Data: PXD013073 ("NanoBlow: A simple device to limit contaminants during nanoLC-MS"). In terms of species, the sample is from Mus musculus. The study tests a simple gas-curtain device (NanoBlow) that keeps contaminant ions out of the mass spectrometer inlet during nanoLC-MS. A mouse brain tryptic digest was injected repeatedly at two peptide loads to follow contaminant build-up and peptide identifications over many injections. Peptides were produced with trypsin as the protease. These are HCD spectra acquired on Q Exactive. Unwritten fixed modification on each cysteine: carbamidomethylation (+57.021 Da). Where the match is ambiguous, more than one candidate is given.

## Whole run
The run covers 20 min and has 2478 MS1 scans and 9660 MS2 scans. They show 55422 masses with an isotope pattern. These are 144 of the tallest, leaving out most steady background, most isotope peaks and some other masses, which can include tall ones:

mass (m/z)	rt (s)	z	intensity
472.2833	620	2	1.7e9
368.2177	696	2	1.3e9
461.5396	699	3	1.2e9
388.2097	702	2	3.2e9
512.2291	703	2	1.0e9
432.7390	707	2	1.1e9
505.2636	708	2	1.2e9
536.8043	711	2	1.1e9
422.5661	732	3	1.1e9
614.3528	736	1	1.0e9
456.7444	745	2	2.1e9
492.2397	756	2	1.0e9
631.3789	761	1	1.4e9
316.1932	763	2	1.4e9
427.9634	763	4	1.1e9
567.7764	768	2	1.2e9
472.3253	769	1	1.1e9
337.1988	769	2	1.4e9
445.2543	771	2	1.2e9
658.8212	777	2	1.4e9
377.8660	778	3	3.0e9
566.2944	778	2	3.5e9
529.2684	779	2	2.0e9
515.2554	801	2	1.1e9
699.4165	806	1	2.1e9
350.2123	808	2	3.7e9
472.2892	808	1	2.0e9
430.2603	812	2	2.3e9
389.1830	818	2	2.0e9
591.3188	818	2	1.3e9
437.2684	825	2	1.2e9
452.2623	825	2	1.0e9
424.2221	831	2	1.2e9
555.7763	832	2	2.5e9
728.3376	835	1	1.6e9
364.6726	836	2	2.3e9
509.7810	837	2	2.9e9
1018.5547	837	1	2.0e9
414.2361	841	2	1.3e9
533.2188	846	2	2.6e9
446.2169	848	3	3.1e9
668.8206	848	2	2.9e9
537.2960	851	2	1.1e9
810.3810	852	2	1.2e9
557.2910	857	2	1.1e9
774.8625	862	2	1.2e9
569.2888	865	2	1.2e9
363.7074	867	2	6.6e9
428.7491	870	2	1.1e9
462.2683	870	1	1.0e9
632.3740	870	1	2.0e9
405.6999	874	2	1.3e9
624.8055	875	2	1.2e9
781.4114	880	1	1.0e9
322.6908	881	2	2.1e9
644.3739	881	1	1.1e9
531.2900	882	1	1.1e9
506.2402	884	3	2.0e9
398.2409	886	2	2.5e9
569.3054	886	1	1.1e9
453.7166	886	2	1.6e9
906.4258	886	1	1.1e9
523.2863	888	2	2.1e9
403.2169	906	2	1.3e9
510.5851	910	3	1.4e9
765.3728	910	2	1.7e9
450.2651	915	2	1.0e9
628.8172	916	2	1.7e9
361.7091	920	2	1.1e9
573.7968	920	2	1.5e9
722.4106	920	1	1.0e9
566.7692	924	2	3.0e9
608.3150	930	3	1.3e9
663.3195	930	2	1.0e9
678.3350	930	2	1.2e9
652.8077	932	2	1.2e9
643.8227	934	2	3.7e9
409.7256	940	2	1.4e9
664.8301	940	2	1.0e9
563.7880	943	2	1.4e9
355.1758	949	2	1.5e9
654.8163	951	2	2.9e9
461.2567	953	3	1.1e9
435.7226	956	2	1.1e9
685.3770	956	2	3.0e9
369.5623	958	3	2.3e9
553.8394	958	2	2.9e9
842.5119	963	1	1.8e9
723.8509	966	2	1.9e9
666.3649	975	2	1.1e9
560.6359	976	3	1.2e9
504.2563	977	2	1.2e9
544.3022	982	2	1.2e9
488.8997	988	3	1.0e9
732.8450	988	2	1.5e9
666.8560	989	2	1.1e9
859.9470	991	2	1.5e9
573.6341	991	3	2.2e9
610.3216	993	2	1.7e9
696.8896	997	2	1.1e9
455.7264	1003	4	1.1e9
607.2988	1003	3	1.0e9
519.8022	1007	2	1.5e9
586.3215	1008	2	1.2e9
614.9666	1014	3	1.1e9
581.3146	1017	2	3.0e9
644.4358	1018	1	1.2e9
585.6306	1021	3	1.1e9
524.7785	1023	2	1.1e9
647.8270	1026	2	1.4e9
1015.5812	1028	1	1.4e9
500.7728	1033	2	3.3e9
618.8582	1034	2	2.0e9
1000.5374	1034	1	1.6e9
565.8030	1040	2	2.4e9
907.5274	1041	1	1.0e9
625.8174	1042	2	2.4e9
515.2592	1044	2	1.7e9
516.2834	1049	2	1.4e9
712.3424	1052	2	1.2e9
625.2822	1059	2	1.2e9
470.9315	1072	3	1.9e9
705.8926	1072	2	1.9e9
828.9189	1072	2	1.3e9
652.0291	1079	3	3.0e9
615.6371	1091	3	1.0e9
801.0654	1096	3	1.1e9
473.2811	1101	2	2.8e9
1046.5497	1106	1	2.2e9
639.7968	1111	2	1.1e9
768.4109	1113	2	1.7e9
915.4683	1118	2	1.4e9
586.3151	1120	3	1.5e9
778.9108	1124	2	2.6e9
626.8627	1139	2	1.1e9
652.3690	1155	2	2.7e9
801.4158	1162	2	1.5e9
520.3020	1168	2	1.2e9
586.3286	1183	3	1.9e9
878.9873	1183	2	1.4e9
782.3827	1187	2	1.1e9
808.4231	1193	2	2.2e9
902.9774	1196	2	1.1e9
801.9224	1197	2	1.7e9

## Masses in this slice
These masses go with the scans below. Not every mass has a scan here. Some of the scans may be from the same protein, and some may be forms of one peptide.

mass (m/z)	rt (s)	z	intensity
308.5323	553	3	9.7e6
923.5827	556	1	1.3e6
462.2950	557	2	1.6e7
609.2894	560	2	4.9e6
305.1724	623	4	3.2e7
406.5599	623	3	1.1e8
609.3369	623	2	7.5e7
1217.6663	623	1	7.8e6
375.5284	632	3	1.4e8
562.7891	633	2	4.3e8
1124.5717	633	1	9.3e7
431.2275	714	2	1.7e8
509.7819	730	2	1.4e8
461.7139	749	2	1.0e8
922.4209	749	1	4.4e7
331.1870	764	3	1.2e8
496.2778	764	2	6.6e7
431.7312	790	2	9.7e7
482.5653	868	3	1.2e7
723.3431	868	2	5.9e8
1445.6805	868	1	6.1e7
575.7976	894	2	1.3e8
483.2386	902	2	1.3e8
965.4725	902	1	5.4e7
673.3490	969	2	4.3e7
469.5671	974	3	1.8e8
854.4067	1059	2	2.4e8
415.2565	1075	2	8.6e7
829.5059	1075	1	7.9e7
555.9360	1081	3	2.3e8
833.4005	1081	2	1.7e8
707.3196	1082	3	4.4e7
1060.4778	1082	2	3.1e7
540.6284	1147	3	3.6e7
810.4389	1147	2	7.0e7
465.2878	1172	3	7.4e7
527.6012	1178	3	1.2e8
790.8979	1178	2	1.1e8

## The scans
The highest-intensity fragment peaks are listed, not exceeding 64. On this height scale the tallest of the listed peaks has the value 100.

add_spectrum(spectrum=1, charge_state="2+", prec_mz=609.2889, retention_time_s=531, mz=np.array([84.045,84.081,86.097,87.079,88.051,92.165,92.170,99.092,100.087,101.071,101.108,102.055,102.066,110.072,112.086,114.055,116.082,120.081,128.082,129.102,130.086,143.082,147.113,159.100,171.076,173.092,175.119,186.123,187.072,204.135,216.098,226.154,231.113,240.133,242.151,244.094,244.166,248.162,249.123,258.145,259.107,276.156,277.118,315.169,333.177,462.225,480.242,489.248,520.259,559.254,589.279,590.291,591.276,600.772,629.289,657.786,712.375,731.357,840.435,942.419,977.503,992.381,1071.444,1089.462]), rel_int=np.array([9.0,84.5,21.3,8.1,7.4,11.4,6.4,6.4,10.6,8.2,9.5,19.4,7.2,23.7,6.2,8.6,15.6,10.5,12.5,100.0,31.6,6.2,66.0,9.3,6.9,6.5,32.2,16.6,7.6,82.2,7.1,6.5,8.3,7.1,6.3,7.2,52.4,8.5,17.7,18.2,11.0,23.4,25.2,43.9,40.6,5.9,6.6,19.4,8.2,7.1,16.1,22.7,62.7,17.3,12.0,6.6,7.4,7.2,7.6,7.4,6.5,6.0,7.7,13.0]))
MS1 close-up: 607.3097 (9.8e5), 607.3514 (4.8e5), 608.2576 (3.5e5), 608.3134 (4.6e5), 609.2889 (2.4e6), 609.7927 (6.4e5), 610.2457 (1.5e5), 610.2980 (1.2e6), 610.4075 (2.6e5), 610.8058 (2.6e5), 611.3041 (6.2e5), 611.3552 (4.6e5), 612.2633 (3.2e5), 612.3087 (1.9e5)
Ion assignments: 147.113 (y1 +K); 276.156 (y2 +E); 589.279 (y5 +PSE); 731.357 (y7 +AA); 1089.462 (y11); 186.123 (b2 +KG); 315.169 (b3 +E); 629.289 (b7); 942.419 (b10 +PSE); 1071.444 (b11 +E); 129.102 (y1-H2O); 130.086 (y1-NH3); 258.145 (y2-H2O); 101.108 (a1); 600.772 (precursor-NH3++); 240.133 (int(AAP)); 244.094 (int(GEG)); 84.045 (imm(E-H2O)); 84.081 (imm(K-NH3)); 102.055 (imm(E))
Potential peptides: {"KGEGDAAPSEEK": 0.99}

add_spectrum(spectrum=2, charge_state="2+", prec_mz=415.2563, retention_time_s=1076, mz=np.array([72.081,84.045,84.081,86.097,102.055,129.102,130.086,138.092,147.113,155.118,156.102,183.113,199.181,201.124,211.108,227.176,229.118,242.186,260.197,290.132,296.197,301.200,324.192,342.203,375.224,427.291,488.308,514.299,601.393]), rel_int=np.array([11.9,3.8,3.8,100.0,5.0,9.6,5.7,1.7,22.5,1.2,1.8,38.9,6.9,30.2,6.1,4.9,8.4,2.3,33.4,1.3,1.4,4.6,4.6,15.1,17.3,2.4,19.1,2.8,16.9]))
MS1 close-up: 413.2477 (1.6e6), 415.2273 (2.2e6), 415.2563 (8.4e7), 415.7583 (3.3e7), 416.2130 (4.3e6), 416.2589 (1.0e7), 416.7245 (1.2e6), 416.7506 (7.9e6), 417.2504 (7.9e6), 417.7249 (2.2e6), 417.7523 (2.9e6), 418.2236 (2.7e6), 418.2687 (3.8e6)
Ion assignments: 147.113 (y1 +K); 260.197 (y2 +I); 375.224 (y3 +D); 488.308 (y4 +L); 601.393 (y5 +L); 301.200 (y5++); 229.118 (b2 +EV); 342.203 (b3 +L); 129.102 (y1-H2O); 130.086 (y1-NH3); 242.186 (y2-H2O); 211.108 (b2-H2O); 324.192 (b3-H2O); 102.055 (a1); 201.124 (a2); 199.181 (int(LL-CO)); 227.176 (int(LL)); 72.081 (imm(V)); 84.045 (imm(E-H2O)); 84.081 (imm(K-NH3)); 86.097 (imm(L/I))
Potential peptides: {"EVLLDIK": 0.99}

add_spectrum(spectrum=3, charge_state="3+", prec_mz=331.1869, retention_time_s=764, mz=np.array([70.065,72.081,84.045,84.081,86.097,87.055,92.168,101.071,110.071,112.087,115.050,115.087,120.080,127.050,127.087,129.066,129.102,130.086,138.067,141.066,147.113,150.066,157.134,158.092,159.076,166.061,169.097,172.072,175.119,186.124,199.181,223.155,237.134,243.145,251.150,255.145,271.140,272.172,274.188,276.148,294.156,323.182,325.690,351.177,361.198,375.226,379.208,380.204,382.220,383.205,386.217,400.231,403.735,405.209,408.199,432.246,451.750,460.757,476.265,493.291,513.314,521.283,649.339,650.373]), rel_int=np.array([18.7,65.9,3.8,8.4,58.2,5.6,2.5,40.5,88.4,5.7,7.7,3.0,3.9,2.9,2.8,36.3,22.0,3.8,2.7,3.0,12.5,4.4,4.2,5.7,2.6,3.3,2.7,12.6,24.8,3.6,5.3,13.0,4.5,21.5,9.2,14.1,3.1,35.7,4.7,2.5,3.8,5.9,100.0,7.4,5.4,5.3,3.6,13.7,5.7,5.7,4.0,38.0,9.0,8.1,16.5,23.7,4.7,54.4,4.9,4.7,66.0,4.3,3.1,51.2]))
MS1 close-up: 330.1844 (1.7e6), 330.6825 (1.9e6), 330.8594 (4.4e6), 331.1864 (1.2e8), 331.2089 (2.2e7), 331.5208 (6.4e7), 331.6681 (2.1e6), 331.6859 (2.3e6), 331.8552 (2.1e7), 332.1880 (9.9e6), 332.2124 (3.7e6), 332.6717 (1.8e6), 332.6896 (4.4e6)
Ion assignments: 175.119 (y1 +R); 403.735 (y6++); 432.246 (y7++ +G); 101.071 (a1); 158.092 (a2); 70.065 (imm(P)); 84.045 (imm(Q-NH3)); 84.081 (imm(K-NH3)); 112.087 (imm(R-NH3))
Potential peptides: {"QGRSPYKR": 0.95}

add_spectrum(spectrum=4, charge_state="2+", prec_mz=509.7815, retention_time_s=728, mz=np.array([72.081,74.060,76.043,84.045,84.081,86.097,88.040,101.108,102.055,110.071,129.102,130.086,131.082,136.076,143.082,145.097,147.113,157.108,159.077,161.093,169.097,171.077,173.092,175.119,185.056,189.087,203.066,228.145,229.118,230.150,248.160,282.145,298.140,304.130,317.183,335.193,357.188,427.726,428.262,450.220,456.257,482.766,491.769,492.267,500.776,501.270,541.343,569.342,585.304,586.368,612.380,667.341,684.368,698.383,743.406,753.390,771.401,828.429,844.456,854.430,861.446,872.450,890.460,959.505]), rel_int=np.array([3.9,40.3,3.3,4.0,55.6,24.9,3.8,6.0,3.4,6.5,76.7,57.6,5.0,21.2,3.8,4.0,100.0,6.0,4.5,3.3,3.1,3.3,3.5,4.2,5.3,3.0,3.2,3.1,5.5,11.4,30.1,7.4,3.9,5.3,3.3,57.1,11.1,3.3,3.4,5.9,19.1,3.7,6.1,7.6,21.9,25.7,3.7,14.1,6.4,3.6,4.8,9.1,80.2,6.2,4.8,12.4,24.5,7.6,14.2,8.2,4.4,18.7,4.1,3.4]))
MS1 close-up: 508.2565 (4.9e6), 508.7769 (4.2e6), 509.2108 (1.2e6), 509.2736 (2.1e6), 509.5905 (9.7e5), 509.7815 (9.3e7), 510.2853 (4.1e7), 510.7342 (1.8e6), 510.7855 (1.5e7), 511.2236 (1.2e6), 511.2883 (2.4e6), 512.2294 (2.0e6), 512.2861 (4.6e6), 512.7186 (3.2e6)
Ion assignments: 147.113 (y1 +K); 248.160 (y2 +T); 335.193 (y3 +S); 450.220 (y4 +D); 228.145 (b2 +RA); 357.188 (b3 +E); 456.257 (b4 +V); 569.342 (b5 +L); 684.368 (b6 +D); 771.401 (b7 +S); 872.450 (b8 +T); 129.102 (y1-H2O); 130.086 (y1-NH3); 230.150 (y2-H2O); 317.183 (y3-H2O); 667.341 (b6-NH3); 753.390 (b7-H2O); 854.430 (b8-H2O); 427.726 (b8-H2O++); 428.262 (a4); 541.343 (a5); 743.406 (a7); 844.456 (a8); 500.776 (precursor-H2O++); 501.270 (precursor-NH3++); 161.093 (int(ST-CO)); 171.077 (int(ST-H2O)); 185.056 (int(DS-H2O)); 189.087 (int(ST)); 203.066 (int(DS)); 229.118 (int(EV)); 72.081 (imm(V)); 74.060 (imm(T)); 84.045 (imm(E-H2O)); 84.081 (imm(K-NH3)); 86.097 (imm(L/I)); 88.040 (imm(D)); 101.108 (imm(K)); 102.055 (imm(E))
Potential peptides: {"RAEVLDSTK": 0.99}

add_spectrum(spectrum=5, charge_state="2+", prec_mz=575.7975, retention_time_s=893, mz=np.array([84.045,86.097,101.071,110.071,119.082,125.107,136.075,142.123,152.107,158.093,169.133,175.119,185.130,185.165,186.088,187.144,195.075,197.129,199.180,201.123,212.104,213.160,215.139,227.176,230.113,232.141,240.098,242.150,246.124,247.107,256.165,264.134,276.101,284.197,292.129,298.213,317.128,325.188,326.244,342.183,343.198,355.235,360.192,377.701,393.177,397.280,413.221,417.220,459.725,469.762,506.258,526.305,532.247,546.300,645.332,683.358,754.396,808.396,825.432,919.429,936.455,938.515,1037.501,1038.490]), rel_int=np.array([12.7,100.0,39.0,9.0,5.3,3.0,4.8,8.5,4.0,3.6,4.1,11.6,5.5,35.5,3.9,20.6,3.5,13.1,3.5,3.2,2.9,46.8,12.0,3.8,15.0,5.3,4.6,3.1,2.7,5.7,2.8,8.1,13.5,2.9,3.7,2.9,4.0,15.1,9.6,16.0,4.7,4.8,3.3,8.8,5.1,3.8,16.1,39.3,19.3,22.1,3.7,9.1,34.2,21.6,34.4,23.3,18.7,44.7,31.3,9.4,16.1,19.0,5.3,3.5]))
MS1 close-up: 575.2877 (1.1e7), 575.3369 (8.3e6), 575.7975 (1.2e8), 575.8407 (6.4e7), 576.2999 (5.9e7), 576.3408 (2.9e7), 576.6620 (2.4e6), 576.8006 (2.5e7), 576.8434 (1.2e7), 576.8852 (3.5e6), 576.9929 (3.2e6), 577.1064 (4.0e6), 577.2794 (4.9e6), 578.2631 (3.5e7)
Ion assignments: 175.119 (y1 +R); 232.141 (y2 +G); 417.220 (y4 +GQ); 532.247 (y5 +D); 645.332 (y6 +I); 808.396 (y7 +Y); 936.455 (y8 +Q); 1037.501 (y9 +T); 215.139 (b2 +LT); 343.198 (b3 +Q); 506.258 (b4 +Y); 158.093 (y1-NH3); 919.429 (y8-NH3); 459.725 (y8-H2O++); 197.129 (b2-H2O); 325.188 (b3-H2O); 187.144 (a2); 186.088 (int(GQ)); 212.104 (int(TQ-H2O)); 230.113 (int(TQ)); 264.134 (int(QY-CO)); 292.129 (int(QY)); 393.177 (int(TQY)); 84.045 (imm(Q-NH3)); 86.097 (imm(L/I)); 101.071 (imm(Q)); 136.075 (imm(Y))
Potential peptides: {"LTQYIDGQGR": 0.90}
Likely co-fragmented peptide: VLIAAHGNSLR [z=2] - 213.160 (b2); 326.244 (b3); 397.280 (b4); 546.300 (y5); 683.358 (y6); 754.396 (y7); 825.432 (y8); 938.515 (y9)

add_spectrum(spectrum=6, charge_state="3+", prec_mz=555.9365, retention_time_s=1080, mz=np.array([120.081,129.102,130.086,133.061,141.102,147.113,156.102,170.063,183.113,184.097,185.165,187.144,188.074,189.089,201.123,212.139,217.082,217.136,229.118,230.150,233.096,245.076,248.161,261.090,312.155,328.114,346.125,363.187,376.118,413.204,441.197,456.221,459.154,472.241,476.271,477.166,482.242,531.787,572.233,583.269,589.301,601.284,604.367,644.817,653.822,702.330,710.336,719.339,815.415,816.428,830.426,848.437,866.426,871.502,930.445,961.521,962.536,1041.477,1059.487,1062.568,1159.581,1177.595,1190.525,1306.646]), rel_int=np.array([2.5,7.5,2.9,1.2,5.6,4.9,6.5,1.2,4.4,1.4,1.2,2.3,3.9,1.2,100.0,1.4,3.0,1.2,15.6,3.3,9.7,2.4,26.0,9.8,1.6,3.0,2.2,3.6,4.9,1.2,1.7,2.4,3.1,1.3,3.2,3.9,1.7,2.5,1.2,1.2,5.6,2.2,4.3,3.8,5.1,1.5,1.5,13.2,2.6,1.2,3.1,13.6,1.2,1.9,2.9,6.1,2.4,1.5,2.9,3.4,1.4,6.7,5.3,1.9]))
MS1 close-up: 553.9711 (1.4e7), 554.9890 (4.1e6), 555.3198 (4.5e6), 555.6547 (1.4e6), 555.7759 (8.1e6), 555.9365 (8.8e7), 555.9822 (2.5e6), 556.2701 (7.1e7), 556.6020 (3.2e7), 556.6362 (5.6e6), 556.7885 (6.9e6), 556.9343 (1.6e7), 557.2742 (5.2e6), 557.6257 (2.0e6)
Ion assignments: 147.113 (y1 +K); 248.161 (y2 +T); 363.187 (y3 +D); 476.271 (y4 +L); 604.367 (y5 +K); 848.437 (y7 +ED); 961.521 (y8 +I); 1062.568 (y9 +T); 531.787 (y9++); 1177.595 (y10 +D); 589.301 (y10++); 1306.646 (y11 +E); 653.822 (y11++); 719.339 (y12++ +M); 229.118 (b2 +DI); 1190.525 (b10); 129.102 (y1-H2O); 130.086 (y1-NH3); 230.150 (y2-H2O); 830.426 (y7-H2O); 1159.581 (y10-H2O); 644.817 (y11-H2O++); 710.336 (y12-H2O++); 201.123 (a2); 217.082 (int(DT)); 233.096 (int(ME-CO)); 245.076 (int(ED)); 261.090 (int(ME)); 328.114 (int(EDT-H2O)); 346.125 (int(EDT)); 376.118 (int(MED)); 472.241 (int(DKLD)); 477.166 (int(MEDT))
Potential peptides: {"DIMEDTIEDKLDTK": 0.99}

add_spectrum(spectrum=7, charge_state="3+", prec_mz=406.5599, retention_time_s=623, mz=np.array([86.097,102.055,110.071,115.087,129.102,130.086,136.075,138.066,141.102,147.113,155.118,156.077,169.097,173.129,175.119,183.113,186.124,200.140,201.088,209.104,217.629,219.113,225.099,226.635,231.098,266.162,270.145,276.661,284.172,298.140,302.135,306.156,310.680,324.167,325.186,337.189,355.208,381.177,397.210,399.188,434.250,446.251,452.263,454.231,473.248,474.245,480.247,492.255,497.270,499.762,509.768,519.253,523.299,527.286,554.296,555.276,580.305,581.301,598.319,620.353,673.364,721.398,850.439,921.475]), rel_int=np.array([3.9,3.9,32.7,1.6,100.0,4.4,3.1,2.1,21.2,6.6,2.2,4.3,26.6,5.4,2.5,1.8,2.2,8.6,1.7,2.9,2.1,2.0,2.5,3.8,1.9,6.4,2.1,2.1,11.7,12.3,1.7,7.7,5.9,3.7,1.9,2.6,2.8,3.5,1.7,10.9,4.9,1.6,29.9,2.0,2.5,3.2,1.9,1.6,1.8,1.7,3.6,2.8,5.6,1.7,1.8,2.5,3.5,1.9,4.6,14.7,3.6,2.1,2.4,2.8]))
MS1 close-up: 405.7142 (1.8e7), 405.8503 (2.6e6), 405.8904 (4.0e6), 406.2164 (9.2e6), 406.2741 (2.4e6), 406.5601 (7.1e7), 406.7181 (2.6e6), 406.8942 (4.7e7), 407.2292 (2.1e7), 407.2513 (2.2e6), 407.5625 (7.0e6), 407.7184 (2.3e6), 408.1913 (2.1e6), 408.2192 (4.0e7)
Ion assignments: 147.113 (y1 +K); 284.172 (y2 +H); 355.208 (y3 +A); 452.263 (y4 +P); 226.635 (y4++); 523.299 (y5 +A); 620.353 (y6 +P); 310.680 (y6++); 721.398 (y7 +T); 850.439 (y8 +E); 921.475 (y9 +A); 509.768 (y10++ +P); 200.140 (b2 +AK); 497.270 (b5 +PAE); 598.319 (b6 +T); 129.102 (y1-H2O); 130.086 (y1-NH3); 266.162 (y2-H2O); 434.250 (y4-H2O); 183.113 (b2-NH3); 480.247 (b5-NH3); 580.305 (b6-H2O); 270.145 (int(TPA)); 298.140 (int(PAE)); 302.135 (int(AET)); 306.156 (int(PAH)); 337.189 (int(PAPA)); 399.188 (int(PAET)); 474.245 (int(PAPAH)); 102.055 (imm(E)); 110.071 (imm(H))
Potential peptides: {"AKPAETPAPAHK": 0.99}

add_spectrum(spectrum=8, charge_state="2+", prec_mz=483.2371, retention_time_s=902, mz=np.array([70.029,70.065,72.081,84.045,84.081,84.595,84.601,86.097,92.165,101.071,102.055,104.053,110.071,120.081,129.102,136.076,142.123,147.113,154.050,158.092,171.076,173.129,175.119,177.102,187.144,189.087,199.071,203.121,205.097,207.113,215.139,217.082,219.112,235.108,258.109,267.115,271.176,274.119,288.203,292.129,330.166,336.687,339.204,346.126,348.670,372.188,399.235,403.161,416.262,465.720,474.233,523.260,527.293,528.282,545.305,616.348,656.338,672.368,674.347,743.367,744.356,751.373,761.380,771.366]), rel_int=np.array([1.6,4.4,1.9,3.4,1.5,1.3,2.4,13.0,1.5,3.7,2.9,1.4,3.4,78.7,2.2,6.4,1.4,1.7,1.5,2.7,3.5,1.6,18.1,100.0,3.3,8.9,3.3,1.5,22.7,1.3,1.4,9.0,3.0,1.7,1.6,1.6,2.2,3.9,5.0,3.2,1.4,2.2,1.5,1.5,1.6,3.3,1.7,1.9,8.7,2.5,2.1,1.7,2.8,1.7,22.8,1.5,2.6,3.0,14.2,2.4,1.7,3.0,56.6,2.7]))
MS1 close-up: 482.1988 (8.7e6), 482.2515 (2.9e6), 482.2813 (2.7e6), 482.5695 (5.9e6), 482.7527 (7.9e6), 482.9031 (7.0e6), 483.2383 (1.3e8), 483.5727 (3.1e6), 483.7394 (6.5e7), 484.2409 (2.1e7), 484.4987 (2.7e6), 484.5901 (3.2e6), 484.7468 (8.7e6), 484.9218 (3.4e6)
Ion assignments: 175.119 (y1 +R); 288.203 (y2 +L); 416.262 (y3 +Q); 545.305 (y4 +E); 674.347 (y5 +E); 761.380 (y6 +S); 205.097 (b2 +GF); 292.129 (b3 +S); 158.092 (y1-NH3); 271.176 (y2-NH3); 399.235 (y3-NH3); 527.293 (y4-H2O); 528.282 (y4-NH3); 656.338 (y5-H2O); 743.367 (y6-H2O); 744.356 (y6-NH3); 372.188 (y6-H2O++); 274.119 (b3-H2O); 403.161 (b4-H2O); 177.102 (a2); 474.233 (precursor-H2O++); 189.087 (int(SE-CO)); 199.071 (int(SE-H2O)); 207.113 (int(FS-CO)); 217.082 (int(SE)); 235.108 (int(FS)); 258.109 (int(EQ)); 346.126 (int(SEE)); 84.045 (imm(E-H2O)); 86.097 (imm(L/I)); 101.071 (imm(Q)); 102.055 (imm(E)); 120.081 (imm(F))
Potential peptides: {"GFSEEQLR": 0.90}

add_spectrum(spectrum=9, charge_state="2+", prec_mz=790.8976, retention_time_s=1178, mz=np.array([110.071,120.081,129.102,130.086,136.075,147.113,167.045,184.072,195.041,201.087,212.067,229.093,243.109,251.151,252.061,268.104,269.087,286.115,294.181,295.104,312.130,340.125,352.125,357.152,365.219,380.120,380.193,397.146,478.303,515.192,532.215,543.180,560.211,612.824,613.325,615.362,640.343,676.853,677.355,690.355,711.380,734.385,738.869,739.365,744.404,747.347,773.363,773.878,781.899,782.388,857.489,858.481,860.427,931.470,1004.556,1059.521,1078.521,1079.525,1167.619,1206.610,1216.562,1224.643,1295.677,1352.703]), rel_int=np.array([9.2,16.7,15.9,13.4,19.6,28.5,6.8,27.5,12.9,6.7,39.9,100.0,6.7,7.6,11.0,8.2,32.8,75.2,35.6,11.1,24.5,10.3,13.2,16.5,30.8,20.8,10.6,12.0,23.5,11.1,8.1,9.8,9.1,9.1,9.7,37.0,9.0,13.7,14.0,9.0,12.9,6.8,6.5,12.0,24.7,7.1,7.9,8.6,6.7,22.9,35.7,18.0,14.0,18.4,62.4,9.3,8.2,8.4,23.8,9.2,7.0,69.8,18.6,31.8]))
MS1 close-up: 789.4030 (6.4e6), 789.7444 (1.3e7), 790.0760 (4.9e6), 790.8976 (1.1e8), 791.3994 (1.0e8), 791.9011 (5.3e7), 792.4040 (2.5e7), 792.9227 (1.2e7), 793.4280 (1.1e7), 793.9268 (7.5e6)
Ion assignments: 147.113 (y1 +K); 294.181 (y2 +F); 365.219 (y3 +A); 478.303 (y4 +L); 615.362 (y5 +H); 744.404 (y6 +E); 857.489 (y7 +L); 1004.556 (y8 +F); 1167.619 (y9 +Y); 1224.643 (y10 +G); 612.824 (y10++); 1295.677 (y11 +A); 1352.703 (y12 +G); 676.853 (y12++); 229.093 (b2 +NN); 286.115 (b3 +G); 357.152 (b4 +A); 129.102 (y1-H2O); 130.086 (y1-NH3); 212.067 (b2-NH3); 268.104 (b3-H2O); 269.087 (b3-NH3); 340.125 (b4-NH3); 397.146 (b5-NH3); 560.211 (b6-NH3); 781.899 (precursor-H2O++); 782.388 (precursor-NH3++); 243.109 (int(NGA)); 251.151 (int(HL)); 380.193 (int(LEH)); 110.071 (imm(H)); 120.081 (imm(F)); 136.075 (imm(Y)); 613.325 (y10++ M+1); 677.355 (y12++ M+1)
Potential peptides: {"NNGAGYFLEHLAFK": 0.99}

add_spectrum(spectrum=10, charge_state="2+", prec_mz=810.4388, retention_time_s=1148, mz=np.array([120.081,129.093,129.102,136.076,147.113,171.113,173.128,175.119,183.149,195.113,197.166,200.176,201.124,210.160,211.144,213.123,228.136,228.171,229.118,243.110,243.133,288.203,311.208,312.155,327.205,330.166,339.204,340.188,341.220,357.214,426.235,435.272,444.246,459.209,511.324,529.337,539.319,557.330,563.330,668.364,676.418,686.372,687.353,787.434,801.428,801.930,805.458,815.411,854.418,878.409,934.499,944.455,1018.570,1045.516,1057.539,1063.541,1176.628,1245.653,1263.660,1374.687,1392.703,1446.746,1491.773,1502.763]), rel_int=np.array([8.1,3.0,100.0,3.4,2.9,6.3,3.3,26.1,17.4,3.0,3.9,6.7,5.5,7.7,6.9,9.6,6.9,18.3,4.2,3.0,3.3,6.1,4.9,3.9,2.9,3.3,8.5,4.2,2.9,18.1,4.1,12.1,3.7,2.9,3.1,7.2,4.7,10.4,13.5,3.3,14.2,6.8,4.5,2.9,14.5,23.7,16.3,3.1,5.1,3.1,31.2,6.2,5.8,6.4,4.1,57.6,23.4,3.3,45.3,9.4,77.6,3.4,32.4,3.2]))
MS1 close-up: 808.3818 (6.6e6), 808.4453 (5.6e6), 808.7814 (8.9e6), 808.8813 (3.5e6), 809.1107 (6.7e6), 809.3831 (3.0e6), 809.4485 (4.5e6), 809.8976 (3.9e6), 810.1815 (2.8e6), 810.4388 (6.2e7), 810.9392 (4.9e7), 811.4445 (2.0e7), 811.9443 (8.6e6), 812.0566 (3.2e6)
Ion assignments: 175.119 (y1 +R); 288.203 (y2 +L); 435.272 (y3 +F); 563.330 (y4 +Q); 676.418 (y5 +I); 805.458 (y6 +E); 934.499 (y7 +E); 1063.541 (y8 +E); 1176.628 (y9 +L); 1263.660 (y10 +S); 1392.703 (y11 +E); 1491.773 (y12 +V); 228.171 (b2 +KV); 357.214 (b3 +E); 444.246 (b4 +S); 557.330 (b5 +L); 686.372 (b6 +E); 815.411 (b7 +E); 944.455 (b8 +E); 1057.539 (b9 +I); 1245.653 (y10-H2O); 1374.687 (y11-H2O); 210.160 (b2-H2O); 211.144 (b2-NH3); 339.204 (b3-H2O); 340.188 (b3-NH3); 426.235 (b4-H2O); 539.319 (b5-H2O); 668.364 (b6-H2O); 200.176 (a2); 529.337 (a5); 801.428 (precursor-H2O++); 801.930 (precursor-NH3++); 173.128 (int(SL-CO)); 201.124 (int(SL)); 229.118 (int(VE)); 243.133 (int(LE)); 312.155 (int(ESL-H2O)); 330.166 (int(ESL)); 459.209 (int(ESLE)); 120.081 (imm(F))
Potential peptides: {"KVESLEEEIQFLR": 0.99}

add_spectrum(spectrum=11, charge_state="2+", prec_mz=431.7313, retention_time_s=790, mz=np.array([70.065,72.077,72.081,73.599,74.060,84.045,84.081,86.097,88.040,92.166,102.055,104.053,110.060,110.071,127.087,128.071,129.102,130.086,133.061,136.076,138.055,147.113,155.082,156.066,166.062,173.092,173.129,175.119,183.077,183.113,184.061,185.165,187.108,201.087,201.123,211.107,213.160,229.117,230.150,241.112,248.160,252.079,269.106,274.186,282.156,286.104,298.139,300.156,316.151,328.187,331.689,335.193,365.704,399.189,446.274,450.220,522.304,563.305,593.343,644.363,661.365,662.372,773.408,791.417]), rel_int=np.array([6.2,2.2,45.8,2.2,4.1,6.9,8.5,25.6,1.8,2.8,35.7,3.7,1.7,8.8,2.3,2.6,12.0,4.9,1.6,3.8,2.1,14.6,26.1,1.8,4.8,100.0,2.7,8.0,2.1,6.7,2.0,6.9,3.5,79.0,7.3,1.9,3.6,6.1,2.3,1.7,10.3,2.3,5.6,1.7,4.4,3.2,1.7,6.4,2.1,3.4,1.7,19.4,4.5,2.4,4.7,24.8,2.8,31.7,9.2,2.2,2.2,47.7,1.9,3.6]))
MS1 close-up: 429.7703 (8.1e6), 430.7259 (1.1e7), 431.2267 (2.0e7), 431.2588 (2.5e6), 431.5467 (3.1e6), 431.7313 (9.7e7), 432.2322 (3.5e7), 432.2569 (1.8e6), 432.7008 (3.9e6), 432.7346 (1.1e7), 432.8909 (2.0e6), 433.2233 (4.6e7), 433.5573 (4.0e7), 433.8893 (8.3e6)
Relative to scan 4, the neutral mass is about 156.10 Da lighter. Shared peaks include that scan's y1, y2, y3 and y4. Shifted by that mass: that scan's b3 to 201.087 (b2 here), b4 to 300.156 (b3 here).
Ion assignments: 147.113 (y1 +K); 248.160 (y2 +T); 335.193 (y3 +S); 450.220 (y4 +D); 563.305 (y5 +L); 282.156 (y5++); 662.372 (y6 +V); 331.689 (y6++); 791.417 (y7 +E); 201.087 (b2 +AE); 300.156 (b3 +V); 129.102 (y1-H2O); 130.086 (y1-NH3); 230.150 (y2-H2O); 644.363 (y6-H2O); 773.408 (y7-H2O); 183.077 (b2-H2O); 173.092 (a2); 185.165 (int(VL-CO)); 201.123 (int(EV-CO)); 211.107 (int(EV-H2O)); 213.160 (int(VL)); 229.117 (int(EV)); 298.139 (int(LDS-H2O)); 316.151 (int(LDS)); 328.187 (int(VLD)); 72.081 (imm(V)); 74.060 (imm(T)); 84.045 (imm(E-H2O)); 84.081 (imm(K-NH3)); 86.097 (imm(L/I)); 88.040 (imm(D)); 102.055 (imm(E))
Potential peptides: {"AEVLDSTK": 0.99}

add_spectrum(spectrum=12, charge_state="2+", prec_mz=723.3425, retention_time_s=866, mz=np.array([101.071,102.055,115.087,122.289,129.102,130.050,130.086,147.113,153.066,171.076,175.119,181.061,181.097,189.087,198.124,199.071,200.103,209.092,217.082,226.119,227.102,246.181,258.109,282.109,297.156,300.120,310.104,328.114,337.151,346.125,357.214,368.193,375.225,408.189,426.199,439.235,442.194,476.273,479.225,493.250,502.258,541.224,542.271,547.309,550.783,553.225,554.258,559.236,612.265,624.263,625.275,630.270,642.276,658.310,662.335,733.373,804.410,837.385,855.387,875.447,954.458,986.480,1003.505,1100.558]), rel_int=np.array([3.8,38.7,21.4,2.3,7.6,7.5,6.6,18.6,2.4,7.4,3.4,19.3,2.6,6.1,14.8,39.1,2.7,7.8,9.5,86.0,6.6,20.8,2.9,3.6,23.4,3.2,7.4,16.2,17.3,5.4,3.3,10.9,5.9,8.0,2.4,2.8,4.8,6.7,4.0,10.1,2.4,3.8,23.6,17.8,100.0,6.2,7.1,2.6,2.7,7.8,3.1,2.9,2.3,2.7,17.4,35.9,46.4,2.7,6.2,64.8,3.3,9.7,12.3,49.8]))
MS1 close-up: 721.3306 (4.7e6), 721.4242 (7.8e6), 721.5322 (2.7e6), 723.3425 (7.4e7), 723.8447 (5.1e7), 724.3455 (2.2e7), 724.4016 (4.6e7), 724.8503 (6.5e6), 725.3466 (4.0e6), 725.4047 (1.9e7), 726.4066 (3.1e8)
Ion assignments: 147.113 (y1 +K); 246.181 (y2 +V); 375.225 (y3 +E); 476.273 (y4 +T); 547.309 (y5 +A); 662.335 (y6 +D); 733.373 (y7 +A); 804.410 (y8 +A); 875.447 (y9 +A); 1003.505 (y10 +Q); 502.258 (y10++); 1100.558 (y11 +P); 550.783 (y11++); 217.082 (b2 +ES); 346.125 (b3 +E); 642.276 (b6 +PQA); 129.102 (y1-H2O); 130.086 (y1-NH3); 357.214 (y3-H2O); 986.480 (y10-NH3); 493.250 (y10-H2O++); 542.271 (y11-NH3++); 199.071 (b2-H2O); 328.114 (b3-H2O); 553.225 (b5-H2O); 624.263 (b6-H2O); 102.055 (a1); 189.087 (a2); 198.124 (int(PQ-CO)); 200.103 (int(QA)); 209.092 (int(EP-H2O)); 226.119 (int(PQ)); 227.102 (int(EP)); 258.109 (int(AAD)); 297.156 (int(PQA)); 368.193 (int(PQAA)); 426.199 (int(EPQA)); 442.194 (int(SEPQ)); 554.258 (int(PQAAAD)); 101.071 (imm(Q))
Potential peptides: {"ESEPQAAADATEVK": 0.99}

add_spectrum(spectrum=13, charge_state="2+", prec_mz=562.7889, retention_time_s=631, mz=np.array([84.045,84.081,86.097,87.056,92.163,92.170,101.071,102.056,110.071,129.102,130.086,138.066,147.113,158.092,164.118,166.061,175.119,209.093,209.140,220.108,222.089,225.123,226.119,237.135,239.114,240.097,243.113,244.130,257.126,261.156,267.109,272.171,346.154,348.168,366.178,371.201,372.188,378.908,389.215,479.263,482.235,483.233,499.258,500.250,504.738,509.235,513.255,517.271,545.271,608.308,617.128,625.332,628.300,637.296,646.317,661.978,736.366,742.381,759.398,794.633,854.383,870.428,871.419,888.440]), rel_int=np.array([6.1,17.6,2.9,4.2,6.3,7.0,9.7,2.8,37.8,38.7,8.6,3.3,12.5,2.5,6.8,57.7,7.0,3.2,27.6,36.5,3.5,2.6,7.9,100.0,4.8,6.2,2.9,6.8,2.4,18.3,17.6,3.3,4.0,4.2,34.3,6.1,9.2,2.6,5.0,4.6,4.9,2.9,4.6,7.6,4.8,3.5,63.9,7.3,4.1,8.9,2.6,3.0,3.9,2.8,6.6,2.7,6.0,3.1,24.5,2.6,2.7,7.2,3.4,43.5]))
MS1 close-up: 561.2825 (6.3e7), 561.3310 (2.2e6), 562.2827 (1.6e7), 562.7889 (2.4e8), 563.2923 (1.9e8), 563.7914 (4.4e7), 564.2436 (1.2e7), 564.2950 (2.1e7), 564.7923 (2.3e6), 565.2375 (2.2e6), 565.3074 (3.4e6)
Ion assignments: 147.113 (y1 +K); 261.156 (y2 +N); 389.215 (y3 +Q); 517.271 (y4 +Q); 646.317 (y5 +E); 759.398 (y6 +L); 888.440 (y7 +E); 513.255 (y8++ +H); 237.135 (b2 +VH); 366.178 (b3 +E); 479.263 (b4 +L); 608.308 (b5 +E); 736.366 (b6 +Q); 129.102 (y1-H2O); 130.086 (y1-NH3); 244.130 (y2-NH3); 372.188 (y3-NH3); 500.250 (y4-NH3); 628.300 (y5-H2O); 742.381 (y6-NH3); 371.201 (y6-H2O++); 870.428 (y7-H2O); 871.419 (y7-NH3); 504.738 (y8-NH3++); 348.168 (b3-H2O); 209.140 (a2); 239.114 (int(HE-CO)); 257.126 (int(QQ)); 267.109 (int(HE)); 509.235 (int(HELE)); 84.045 (imm(E-H2O)); 84.081 (imm(K-NH3)); 86.097 (imm(L/I)); 87.056 (imm(N)); 101.071 (imm(Q)); 102.056 (imm(E)); 110.071 (imm(H))
Potential peptides: {"VHELEQQNK": 0.99}

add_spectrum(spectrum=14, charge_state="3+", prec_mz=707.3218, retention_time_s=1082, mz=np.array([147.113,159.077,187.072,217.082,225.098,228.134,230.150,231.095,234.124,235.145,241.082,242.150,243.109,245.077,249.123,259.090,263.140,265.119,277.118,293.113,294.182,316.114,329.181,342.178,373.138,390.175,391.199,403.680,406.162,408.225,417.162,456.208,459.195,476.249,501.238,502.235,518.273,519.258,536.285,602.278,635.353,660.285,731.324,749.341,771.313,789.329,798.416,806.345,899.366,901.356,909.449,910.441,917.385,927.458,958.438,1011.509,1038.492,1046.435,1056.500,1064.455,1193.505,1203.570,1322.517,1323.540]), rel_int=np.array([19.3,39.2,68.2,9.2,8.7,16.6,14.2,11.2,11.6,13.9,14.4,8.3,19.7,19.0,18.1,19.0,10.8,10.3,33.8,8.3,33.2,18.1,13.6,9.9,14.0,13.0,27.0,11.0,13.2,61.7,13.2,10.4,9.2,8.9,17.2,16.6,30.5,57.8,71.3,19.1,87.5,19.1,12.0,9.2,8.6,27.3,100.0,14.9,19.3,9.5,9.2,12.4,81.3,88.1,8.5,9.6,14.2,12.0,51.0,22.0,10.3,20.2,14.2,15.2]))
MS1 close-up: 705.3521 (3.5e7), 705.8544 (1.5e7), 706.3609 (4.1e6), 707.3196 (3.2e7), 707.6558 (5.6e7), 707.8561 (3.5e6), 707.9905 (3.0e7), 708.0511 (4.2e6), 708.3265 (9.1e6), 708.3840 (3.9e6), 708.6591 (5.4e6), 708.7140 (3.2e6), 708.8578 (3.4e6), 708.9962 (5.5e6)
Ion assignments: 147.113 (y1 +K); 294.182 (y2 +F); 408.225 (y3 +N); 536.285 (y4 +Q); 635.353 (y5 +V); 798.416 (y6 +Y); 927.458 (y7 +E); 1056.500 (y8 +E); 1203.570 (y9 +F); 187.072 (b2 +AD); 316.114 (b3 +E); 417.162 (b4 +T); 660.285 (b6 +KD); 789.329 (b7 +E); 917.385 (b8 +Q); 459.195 (b8++); 1064.455 (b9 +F); 1193.505 (b10 +E); 391.199 (y3-NH3); 518.273 (y4-H2O); 519.258 (y4-NH3); 909.449 (y7-H2O); 1038.492 (y8-H2O); 958.438 (y15-H2O++); 771.313 (b7-H2O); 1046.435 (b9-H2O); 159.077 (a2); 217.082 (int(DE-CO)); 228.134 (int(VQ)); 230.150 (int(TK)); 235.145 (int(YV-CO)); 243.109 (int(QN)); 245.077 (int(DE)); 249.123 (int(FE-CO)); 263.140 (int(YV)); 265.119 (int(EY-CO)); 277.118 (int(FE)); 293.113 (int(EY)); 342.178 (int(VQN)); 373.138 (int(DEQ)); 390.175 (int(QNF)); 406.162 (int(FEE))
Potential peptides: {"ADETKDEQFEEYVQNFK": 0.99}

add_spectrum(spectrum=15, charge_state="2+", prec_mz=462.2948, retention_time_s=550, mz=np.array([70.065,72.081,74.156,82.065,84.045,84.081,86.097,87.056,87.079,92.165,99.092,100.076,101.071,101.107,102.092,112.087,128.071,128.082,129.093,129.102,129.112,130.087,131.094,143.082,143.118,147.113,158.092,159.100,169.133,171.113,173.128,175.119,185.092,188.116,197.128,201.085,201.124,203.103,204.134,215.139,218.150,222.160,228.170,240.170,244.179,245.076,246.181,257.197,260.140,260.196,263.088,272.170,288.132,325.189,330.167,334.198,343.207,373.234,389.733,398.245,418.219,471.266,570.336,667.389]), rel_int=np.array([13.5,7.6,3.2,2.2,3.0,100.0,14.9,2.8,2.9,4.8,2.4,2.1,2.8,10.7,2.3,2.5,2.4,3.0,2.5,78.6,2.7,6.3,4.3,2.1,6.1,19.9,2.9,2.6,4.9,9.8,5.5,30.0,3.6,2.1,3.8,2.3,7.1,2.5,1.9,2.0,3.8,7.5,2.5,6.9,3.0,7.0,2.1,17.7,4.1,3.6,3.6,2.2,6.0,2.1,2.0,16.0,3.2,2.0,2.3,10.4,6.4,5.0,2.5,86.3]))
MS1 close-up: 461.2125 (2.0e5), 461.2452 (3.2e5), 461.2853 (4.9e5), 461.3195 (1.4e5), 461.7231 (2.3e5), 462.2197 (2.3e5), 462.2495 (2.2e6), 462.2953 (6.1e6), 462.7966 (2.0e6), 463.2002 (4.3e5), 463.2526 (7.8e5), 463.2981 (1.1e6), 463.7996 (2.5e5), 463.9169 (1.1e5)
Ion assignments: 175.119 (y1 +R); 272.170 (y2 +P); 343.207 (y3 +A); 471.266 (y4 +Q); 570.336 (y5 +V); 667.389 (y6 +P); 334.198 (y6++); 398.245 (y7++ +K); 257.197 (b2 +KK); 158.092 (y1-NH3); 389.733 (y7-NH3++); 240.170 (b2-NH3); 101.107 (a1); 325.189 (int(PVQ)); 70.065 (imm(P)); 72.081 (imm(V)); 84.045 (imm(Q-NH3)); 84.081 (imm(K-NH3)); 101.071 (imm(Q)); 112.087 (imm(R-NH3)); 129.112 (imm(R))
Potential peptides: {"KKPVQAPR": 0.99}

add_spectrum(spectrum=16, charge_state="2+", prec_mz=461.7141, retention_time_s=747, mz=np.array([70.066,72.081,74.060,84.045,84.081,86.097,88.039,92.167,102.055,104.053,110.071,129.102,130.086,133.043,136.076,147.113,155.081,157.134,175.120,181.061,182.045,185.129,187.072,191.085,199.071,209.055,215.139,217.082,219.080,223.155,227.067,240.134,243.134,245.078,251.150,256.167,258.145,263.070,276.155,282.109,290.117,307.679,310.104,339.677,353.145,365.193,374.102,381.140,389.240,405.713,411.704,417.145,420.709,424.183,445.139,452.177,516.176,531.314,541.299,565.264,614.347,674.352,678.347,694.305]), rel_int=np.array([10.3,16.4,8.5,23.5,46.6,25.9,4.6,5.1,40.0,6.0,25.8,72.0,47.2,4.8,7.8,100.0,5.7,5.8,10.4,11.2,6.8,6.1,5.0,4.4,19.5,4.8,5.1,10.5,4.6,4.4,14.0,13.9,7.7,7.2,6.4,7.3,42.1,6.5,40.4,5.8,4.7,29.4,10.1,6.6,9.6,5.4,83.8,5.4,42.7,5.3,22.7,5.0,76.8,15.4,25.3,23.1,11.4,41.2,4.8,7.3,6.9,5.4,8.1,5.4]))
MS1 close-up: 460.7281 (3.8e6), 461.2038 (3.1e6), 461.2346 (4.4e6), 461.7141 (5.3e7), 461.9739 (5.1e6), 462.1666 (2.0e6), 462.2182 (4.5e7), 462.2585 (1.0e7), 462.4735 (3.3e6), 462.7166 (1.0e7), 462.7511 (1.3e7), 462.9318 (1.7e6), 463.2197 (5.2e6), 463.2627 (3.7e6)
Ion assignments: 147.113 (y1 +K); 276.155 (y2 +E); 389.240 (y3 +L); 531.314 (y5 +AA); 678.347 (y6 +M[+15.9949]); 339.677 (y6++); 245.078 (b2 +ED); 129.102 (y1-H2O); 130.086 (y1-NH3); 258.145 (y2-H2O); 614.347 (y6-CH4SO); 307.679 (y6-CH4SO++); 227.067 (b2-H2O); 374.102 (b3-H2O); 445.139 (b4-H2O); 516.176 (b5-H2O); 102.055 (a1); 217.082 (a2); 157.134 (int(AL-CO)); 185.129 (int(AL)); 191.085 (int(M[+15.9949]A-CO)); 215.139 (int(LE-CO)); 219.080 (int(M[+15.9949]A)); 243.134 (int(LE)); 256.167 (int(AAL)); 263.070 (int(DM[+15.9949])); 290.117 (int(M[+15.9949]AA)); 84.045 (imm(E-H2O)); 84.081 (imm(K-NH3)); 86.097 (imm(L/I)); 88.039 (imm(D)); 104.053 (imm(M))
Potential peptides: {"EDM[+15.9949]AALEK": 0.99}

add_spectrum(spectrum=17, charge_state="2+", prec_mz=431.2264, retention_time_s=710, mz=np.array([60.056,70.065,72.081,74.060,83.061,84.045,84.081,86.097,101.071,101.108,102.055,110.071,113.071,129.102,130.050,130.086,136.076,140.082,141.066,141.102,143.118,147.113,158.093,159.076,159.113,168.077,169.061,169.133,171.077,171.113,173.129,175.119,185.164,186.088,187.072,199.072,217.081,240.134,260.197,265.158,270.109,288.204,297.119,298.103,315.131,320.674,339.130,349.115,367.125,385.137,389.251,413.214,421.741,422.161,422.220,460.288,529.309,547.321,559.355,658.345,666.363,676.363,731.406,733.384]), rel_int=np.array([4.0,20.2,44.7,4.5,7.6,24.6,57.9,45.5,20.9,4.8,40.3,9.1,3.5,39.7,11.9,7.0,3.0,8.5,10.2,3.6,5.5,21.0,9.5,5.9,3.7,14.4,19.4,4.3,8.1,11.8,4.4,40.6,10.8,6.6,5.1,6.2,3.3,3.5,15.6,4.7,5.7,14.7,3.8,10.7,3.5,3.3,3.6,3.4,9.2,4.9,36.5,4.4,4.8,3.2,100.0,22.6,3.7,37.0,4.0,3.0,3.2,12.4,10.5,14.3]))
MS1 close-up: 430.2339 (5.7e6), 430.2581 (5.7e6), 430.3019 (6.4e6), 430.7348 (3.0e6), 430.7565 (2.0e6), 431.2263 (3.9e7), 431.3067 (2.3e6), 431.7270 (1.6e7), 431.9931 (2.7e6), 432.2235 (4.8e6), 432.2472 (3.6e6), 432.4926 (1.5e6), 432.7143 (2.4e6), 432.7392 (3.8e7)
Ion assignments: 175.119 (y1 +R); 288.204 (y2 +L); 389.251 (y3 +T); 460.288 (y4 +A); 547.321 (y5 +S); 676.363 (y6 +E); 733.384 (y7 +G); 186.088 (b2 +QG); 315.131 (b3 +E); 529.309 (y5-H2O); 265.158 (y5-H2O++); 168.077 (b2-H2O); 169.061 (b2-NH3); 297.119 (b3-H2O); 298.103 (b3-NH3); 385.137 (b4-NH3); 101.071 (a1); 158.093 (a2); 422.220 (precursor-H2O++); 141.066 (int(SA-H2O)); 159.076 (int(SA)); 187.072 (int(GE)); 199.072 (int(ES-H2O)); 217.081 (int(ES)); 74.060 (imm(T)); 84.045 (imm(E-H2O)); 86.097 (imm(L/I)); 102.055 (imm(E))
Potential peptides: {"QGESATLR": 0.99}

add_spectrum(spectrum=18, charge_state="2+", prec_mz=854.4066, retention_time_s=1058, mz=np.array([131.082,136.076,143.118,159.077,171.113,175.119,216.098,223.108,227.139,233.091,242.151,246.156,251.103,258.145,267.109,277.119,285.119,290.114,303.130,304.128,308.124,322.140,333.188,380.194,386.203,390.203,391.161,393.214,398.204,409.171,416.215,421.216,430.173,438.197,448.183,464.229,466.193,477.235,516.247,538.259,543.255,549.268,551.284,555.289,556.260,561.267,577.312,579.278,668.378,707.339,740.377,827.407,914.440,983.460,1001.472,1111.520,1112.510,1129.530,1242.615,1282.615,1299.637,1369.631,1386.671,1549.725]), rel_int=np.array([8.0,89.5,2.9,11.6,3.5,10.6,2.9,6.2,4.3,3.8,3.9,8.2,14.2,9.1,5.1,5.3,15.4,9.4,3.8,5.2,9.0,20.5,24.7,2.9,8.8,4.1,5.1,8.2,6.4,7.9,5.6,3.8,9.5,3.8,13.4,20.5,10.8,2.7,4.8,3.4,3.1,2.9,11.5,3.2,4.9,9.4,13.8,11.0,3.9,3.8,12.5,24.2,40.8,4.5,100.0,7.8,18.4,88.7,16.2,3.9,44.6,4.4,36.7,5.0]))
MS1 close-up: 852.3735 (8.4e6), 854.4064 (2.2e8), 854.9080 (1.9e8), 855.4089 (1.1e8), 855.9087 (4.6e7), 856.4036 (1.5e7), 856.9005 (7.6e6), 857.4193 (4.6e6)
Ion assignments: 175.119 (y1 +R); 246.156 (y2 +A); 333.188 (y3 +S); 464.229 (y4 +M); 577.312 (y5 +L); 740.377 (y6 +Y); 827.407 (y7 +S); 914.440 (y8 +S); 1001.472 (y9 +S); 1129.530 (y10 +Q); 1242.615 (y11 +L); 1299.637 (y12 +G); 1386.671 (y13 +S); 1549.725 (y14 +Y); 159.077 (b2 +SA); 322.140 (b3 +Y); 409.171 (b4 +S); 466.193 (b5 +G); 579.278 (b6 +L); 707.339 (b7 +Q); 983.460 (y9-H2O); 1111.520 (y10-H2O); 1112.510 (y10-NH3); 556.260 (y10-H2O++); 1282.615 (y12-NH3); 1369.631 (y13-NH3); 304.128 (b3-H2O); 391.161 (b4-H2O); 448.183 (b5-H2O); 561.267 (b6-H2O); 131.082 (a2); 438.197 (a5); 551.284 (a6); 143.118 (int(GL-CO)); 171.113 (int(GL)); 216.098 (int(QS)); 223.108 (int(YS-CO)); 233.091 (int(YS-H2O)); 242.151 (int(LQ)); 251.103 (int(YS)); 258.145 (int(SGL)); 285.119 (int(QSS-H2O)); 290.114 (int(YSG-H2O)); 303.130 (int(QSS)); 308.124 (int(YSG)); 386.203 (int(SGLQ)); 416.215 (int(LQSS)); 136.076 (imm(Y))
Potential peptides: {"SAYSGLQSSSYLMSAR": 0.99}

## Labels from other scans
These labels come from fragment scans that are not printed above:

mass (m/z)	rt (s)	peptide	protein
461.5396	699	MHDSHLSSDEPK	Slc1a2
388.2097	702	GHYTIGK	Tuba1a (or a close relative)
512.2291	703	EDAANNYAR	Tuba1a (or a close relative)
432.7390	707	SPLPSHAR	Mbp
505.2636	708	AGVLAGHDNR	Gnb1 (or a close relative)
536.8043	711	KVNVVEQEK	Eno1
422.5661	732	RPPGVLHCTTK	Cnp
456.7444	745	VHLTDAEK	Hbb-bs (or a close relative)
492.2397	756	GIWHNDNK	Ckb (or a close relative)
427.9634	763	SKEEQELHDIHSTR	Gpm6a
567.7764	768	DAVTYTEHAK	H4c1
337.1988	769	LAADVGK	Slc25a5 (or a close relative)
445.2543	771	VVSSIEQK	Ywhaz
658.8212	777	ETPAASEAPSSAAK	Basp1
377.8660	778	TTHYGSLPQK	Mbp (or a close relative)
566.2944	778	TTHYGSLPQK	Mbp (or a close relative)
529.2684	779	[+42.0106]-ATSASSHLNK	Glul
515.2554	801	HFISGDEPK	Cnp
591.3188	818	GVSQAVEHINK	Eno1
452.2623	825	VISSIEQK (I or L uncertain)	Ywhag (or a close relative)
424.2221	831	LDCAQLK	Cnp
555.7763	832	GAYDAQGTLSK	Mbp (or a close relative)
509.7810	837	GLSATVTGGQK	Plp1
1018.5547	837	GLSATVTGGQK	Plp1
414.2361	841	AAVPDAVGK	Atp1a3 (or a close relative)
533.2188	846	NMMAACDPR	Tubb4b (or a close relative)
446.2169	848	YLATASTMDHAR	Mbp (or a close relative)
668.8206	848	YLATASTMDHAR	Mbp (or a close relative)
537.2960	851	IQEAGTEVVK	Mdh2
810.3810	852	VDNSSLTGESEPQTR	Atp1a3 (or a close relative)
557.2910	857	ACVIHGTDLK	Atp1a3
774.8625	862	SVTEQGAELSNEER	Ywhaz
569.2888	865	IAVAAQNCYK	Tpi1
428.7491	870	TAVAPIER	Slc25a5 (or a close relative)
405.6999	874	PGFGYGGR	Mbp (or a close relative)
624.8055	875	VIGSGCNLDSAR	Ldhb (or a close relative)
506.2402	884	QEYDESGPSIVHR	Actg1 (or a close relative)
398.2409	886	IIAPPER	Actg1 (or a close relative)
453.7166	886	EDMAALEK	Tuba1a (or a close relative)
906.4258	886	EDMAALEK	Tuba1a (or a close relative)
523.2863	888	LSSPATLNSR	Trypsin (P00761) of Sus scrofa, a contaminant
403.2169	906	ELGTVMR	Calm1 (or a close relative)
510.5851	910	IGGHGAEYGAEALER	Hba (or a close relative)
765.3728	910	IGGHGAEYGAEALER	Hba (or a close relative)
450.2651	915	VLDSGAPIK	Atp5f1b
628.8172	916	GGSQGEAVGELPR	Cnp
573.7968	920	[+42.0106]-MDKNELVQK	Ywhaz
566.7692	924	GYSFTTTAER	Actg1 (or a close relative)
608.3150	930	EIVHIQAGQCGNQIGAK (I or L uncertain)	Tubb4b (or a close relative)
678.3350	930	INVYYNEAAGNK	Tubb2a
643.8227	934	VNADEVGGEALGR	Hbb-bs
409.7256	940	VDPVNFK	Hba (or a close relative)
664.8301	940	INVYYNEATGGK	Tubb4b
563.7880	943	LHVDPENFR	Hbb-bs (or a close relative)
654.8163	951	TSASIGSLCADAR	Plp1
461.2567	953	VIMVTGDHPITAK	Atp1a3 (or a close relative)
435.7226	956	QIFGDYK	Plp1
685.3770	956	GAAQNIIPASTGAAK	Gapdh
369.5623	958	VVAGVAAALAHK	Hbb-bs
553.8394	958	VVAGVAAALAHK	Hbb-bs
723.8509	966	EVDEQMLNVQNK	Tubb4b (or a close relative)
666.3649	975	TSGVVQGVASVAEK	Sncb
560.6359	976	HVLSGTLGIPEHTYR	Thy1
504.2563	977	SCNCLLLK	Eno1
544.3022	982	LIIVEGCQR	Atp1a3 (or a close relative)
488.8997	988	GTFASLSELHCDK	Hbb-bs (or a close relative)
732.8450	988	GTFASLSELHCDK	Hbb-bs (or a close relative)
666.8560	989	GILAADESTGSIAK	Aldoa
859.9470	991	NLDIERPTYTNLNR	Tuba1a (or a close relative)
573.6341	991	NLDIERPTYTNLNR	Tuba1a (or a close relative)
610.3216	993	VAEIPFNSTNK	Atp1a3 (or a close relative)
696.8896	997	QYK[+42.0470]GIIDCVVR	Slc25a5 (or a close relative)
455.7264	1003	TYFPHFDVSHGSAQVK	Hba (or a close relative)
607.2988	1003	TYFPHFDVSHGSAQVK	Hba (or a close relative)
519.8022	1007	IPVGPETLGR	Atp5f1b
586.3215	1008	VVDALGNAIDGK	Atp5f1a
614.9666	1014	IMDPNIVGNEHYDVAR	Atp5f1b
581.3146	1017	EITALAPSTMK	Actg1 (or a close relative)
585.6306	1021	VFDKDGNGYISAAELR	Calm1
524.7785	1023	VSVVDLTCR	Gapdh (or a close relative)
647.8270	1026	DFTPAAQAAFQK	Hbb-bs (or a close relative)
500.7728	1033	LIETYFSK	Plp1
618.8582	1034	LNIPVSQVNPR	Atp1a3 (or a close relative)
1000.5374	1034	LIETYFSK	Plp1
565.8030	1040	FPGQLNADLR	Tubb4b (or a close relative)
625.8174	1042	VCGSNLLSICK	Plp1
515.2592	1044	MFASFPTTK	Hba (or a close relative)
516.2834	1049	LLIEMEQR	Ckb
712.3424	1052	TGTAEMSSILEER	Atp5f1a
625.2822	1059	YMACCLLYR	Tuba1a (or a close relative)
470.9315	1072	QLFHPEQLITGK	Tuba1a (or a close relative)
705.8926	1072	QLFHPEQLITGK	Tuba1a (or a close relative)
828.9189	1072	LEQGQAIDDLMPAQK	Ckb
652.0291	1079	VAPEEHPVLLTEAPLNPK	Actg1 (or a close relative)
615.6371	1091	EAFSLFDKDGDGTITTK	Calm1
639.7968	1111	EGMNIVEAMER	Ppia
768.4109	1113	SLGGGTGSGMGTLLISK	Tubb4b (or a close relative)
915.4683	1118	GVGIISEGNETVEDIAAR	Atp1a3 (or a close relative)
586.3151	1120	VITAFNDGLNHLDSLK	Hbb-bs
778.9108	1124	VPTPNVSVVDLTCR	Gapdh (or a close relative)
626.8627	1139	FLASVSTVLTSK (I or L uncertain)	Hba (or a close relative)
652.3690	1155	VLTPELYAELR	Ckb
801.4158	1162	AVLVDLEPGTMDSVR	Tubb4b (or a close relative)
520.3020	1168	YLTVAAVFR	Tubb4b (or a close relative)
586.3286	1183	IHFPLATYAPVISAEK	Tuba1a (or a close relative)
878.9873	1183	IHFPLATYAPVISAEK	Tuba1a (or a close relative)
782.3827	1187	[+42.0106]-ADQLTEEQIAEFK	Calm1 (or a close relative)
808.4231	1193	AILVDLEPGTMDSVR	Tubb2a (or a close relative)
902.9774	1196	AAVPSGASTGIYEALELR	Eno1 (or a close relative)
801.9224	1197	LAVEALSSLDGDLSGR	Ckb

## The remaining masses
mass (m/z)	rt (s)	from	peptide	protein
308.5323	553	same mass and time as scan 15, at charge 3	KKPVQAPR	Slc12a5
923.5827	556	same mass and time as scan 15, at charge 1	KKPVQAPR	Slc12a5
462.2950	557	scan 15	KKPVQAPR	Slc12a5
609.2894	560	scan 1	KGEGDAAPSEEK	Gap43
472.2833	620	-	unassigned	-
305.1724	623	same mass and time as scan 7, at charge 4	AKPAETPAPAHK	Dlst
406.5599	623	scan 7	AKPAETPAPAHK	Dlst
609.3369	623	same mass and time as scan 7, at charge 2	AKPAETPAPAHK	Dlst
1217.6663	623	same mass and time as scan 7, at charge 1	AKPAETPAPAHK	Dlst
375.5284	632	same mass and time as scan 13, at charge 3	VHELEQQNK	Nefl
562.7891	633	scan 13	VHELEQQNK	Nefl
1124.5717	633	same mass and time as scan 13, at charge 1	VHELEQQNK	Nefl
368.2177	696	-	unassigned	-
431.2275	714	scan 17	QGESATLR	Ntm
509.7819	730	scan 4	RAEVLDSTK	Uqcrfs1
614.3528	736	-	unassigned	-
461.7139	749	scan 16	EDM[+15.9949]AALEK	Tuba1a (or a close relative)
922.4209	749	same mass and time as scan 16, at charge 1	EDM[+15.9949]AALEK	Tuba1a (or a close relative)
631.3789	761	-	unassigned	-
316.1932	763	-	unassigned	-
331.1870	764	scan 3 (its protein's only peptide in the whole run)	QGRSPYKR	Prdm11 (rests on one peptide)
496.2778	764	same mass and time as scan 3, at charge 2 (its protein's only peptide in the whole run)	QGRSPYKR	Prdm11 (rests on one peptide)
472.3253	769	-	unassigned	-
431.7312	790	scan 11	AEVLDSTK	Uqcrfs1
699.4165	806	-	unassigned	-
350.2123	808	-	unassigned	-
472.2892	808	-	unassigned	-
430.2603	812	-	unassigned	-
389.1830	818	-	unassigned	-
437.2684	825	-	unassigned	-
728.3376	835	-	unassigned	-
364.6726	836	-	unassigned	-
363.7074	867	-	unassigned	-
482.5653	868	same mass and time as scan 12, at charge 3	ESEPQAAADATEVK	Basp1
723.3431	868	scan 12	ESEPQAAADATEVK	Basp1
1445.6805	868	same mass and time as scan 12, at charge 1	ESEPQAAADATEVK	Basp1
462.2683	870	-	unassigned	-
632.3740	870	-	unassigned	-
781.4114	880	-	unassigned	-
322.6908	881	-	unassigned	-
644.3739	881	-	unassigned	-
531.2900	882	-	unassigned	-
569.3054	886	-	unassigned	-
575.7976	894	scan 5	LTQYIDGQGR	Camk2b (or a close relative)
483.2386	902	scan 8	GFSEEQLR	Tagln3
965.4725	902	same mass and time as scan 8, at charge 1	GFSEEQLR	Tagln3
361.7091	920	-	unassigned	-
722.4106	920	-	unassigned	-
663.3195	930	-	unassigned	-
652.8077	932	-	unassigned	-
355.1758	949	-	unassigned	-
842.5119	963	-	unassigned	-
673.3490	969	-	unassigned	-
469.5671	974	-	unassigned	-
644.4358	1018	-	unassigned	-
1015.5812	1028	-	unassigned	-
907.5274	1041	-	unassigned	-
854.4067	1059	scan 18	SAYSGLQSSSYLMSAR	Nefl
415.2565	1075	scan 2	EVLLDIK	Pacsin1 (or a close relative)
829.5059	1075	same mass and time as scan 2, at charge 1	EVLLDIK	Pacsin1 (or a close relative)
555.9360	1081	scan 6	DIMEDTIEDKLDTK	Stxbp1
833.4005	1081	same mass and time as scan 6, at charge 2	DIMEDTIEDKLDTK	Stxbp1
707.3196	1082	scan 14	ADETKDEQFEEYVQNFK	Amph
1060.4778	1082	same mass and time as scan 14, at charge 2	ADETKDEQFEEYVQNFK	Amph
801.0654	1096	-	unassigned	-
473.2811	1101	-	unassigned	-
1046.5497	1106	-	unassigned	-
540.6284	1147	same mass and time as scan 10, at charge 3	KVESLEEEIQFLR	Gfap
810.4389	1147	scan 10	KVESLEEEIQFLR	Gfap
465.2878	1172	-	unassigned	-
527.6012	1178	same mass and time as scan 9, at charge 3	NNGAGYFLEHLAFK	Uqcrc1
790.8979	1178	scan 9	NNGAGYFLEHLAFK	Uqcrc1

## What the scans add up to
- Scans 4 and 11: 2 peptides of Cytochrome b-c1 complex subunit Rieske, mitochondrial (Uqcrfs1, Q9CR68). These scans cover residues 93-101 of its 274 residues.
- Scans 13 and 18: 2 peptides of Neurofilament light polypeptide (Nefl, P08551). These scans cover residues 108-116 and 423-438 of its 543 residues.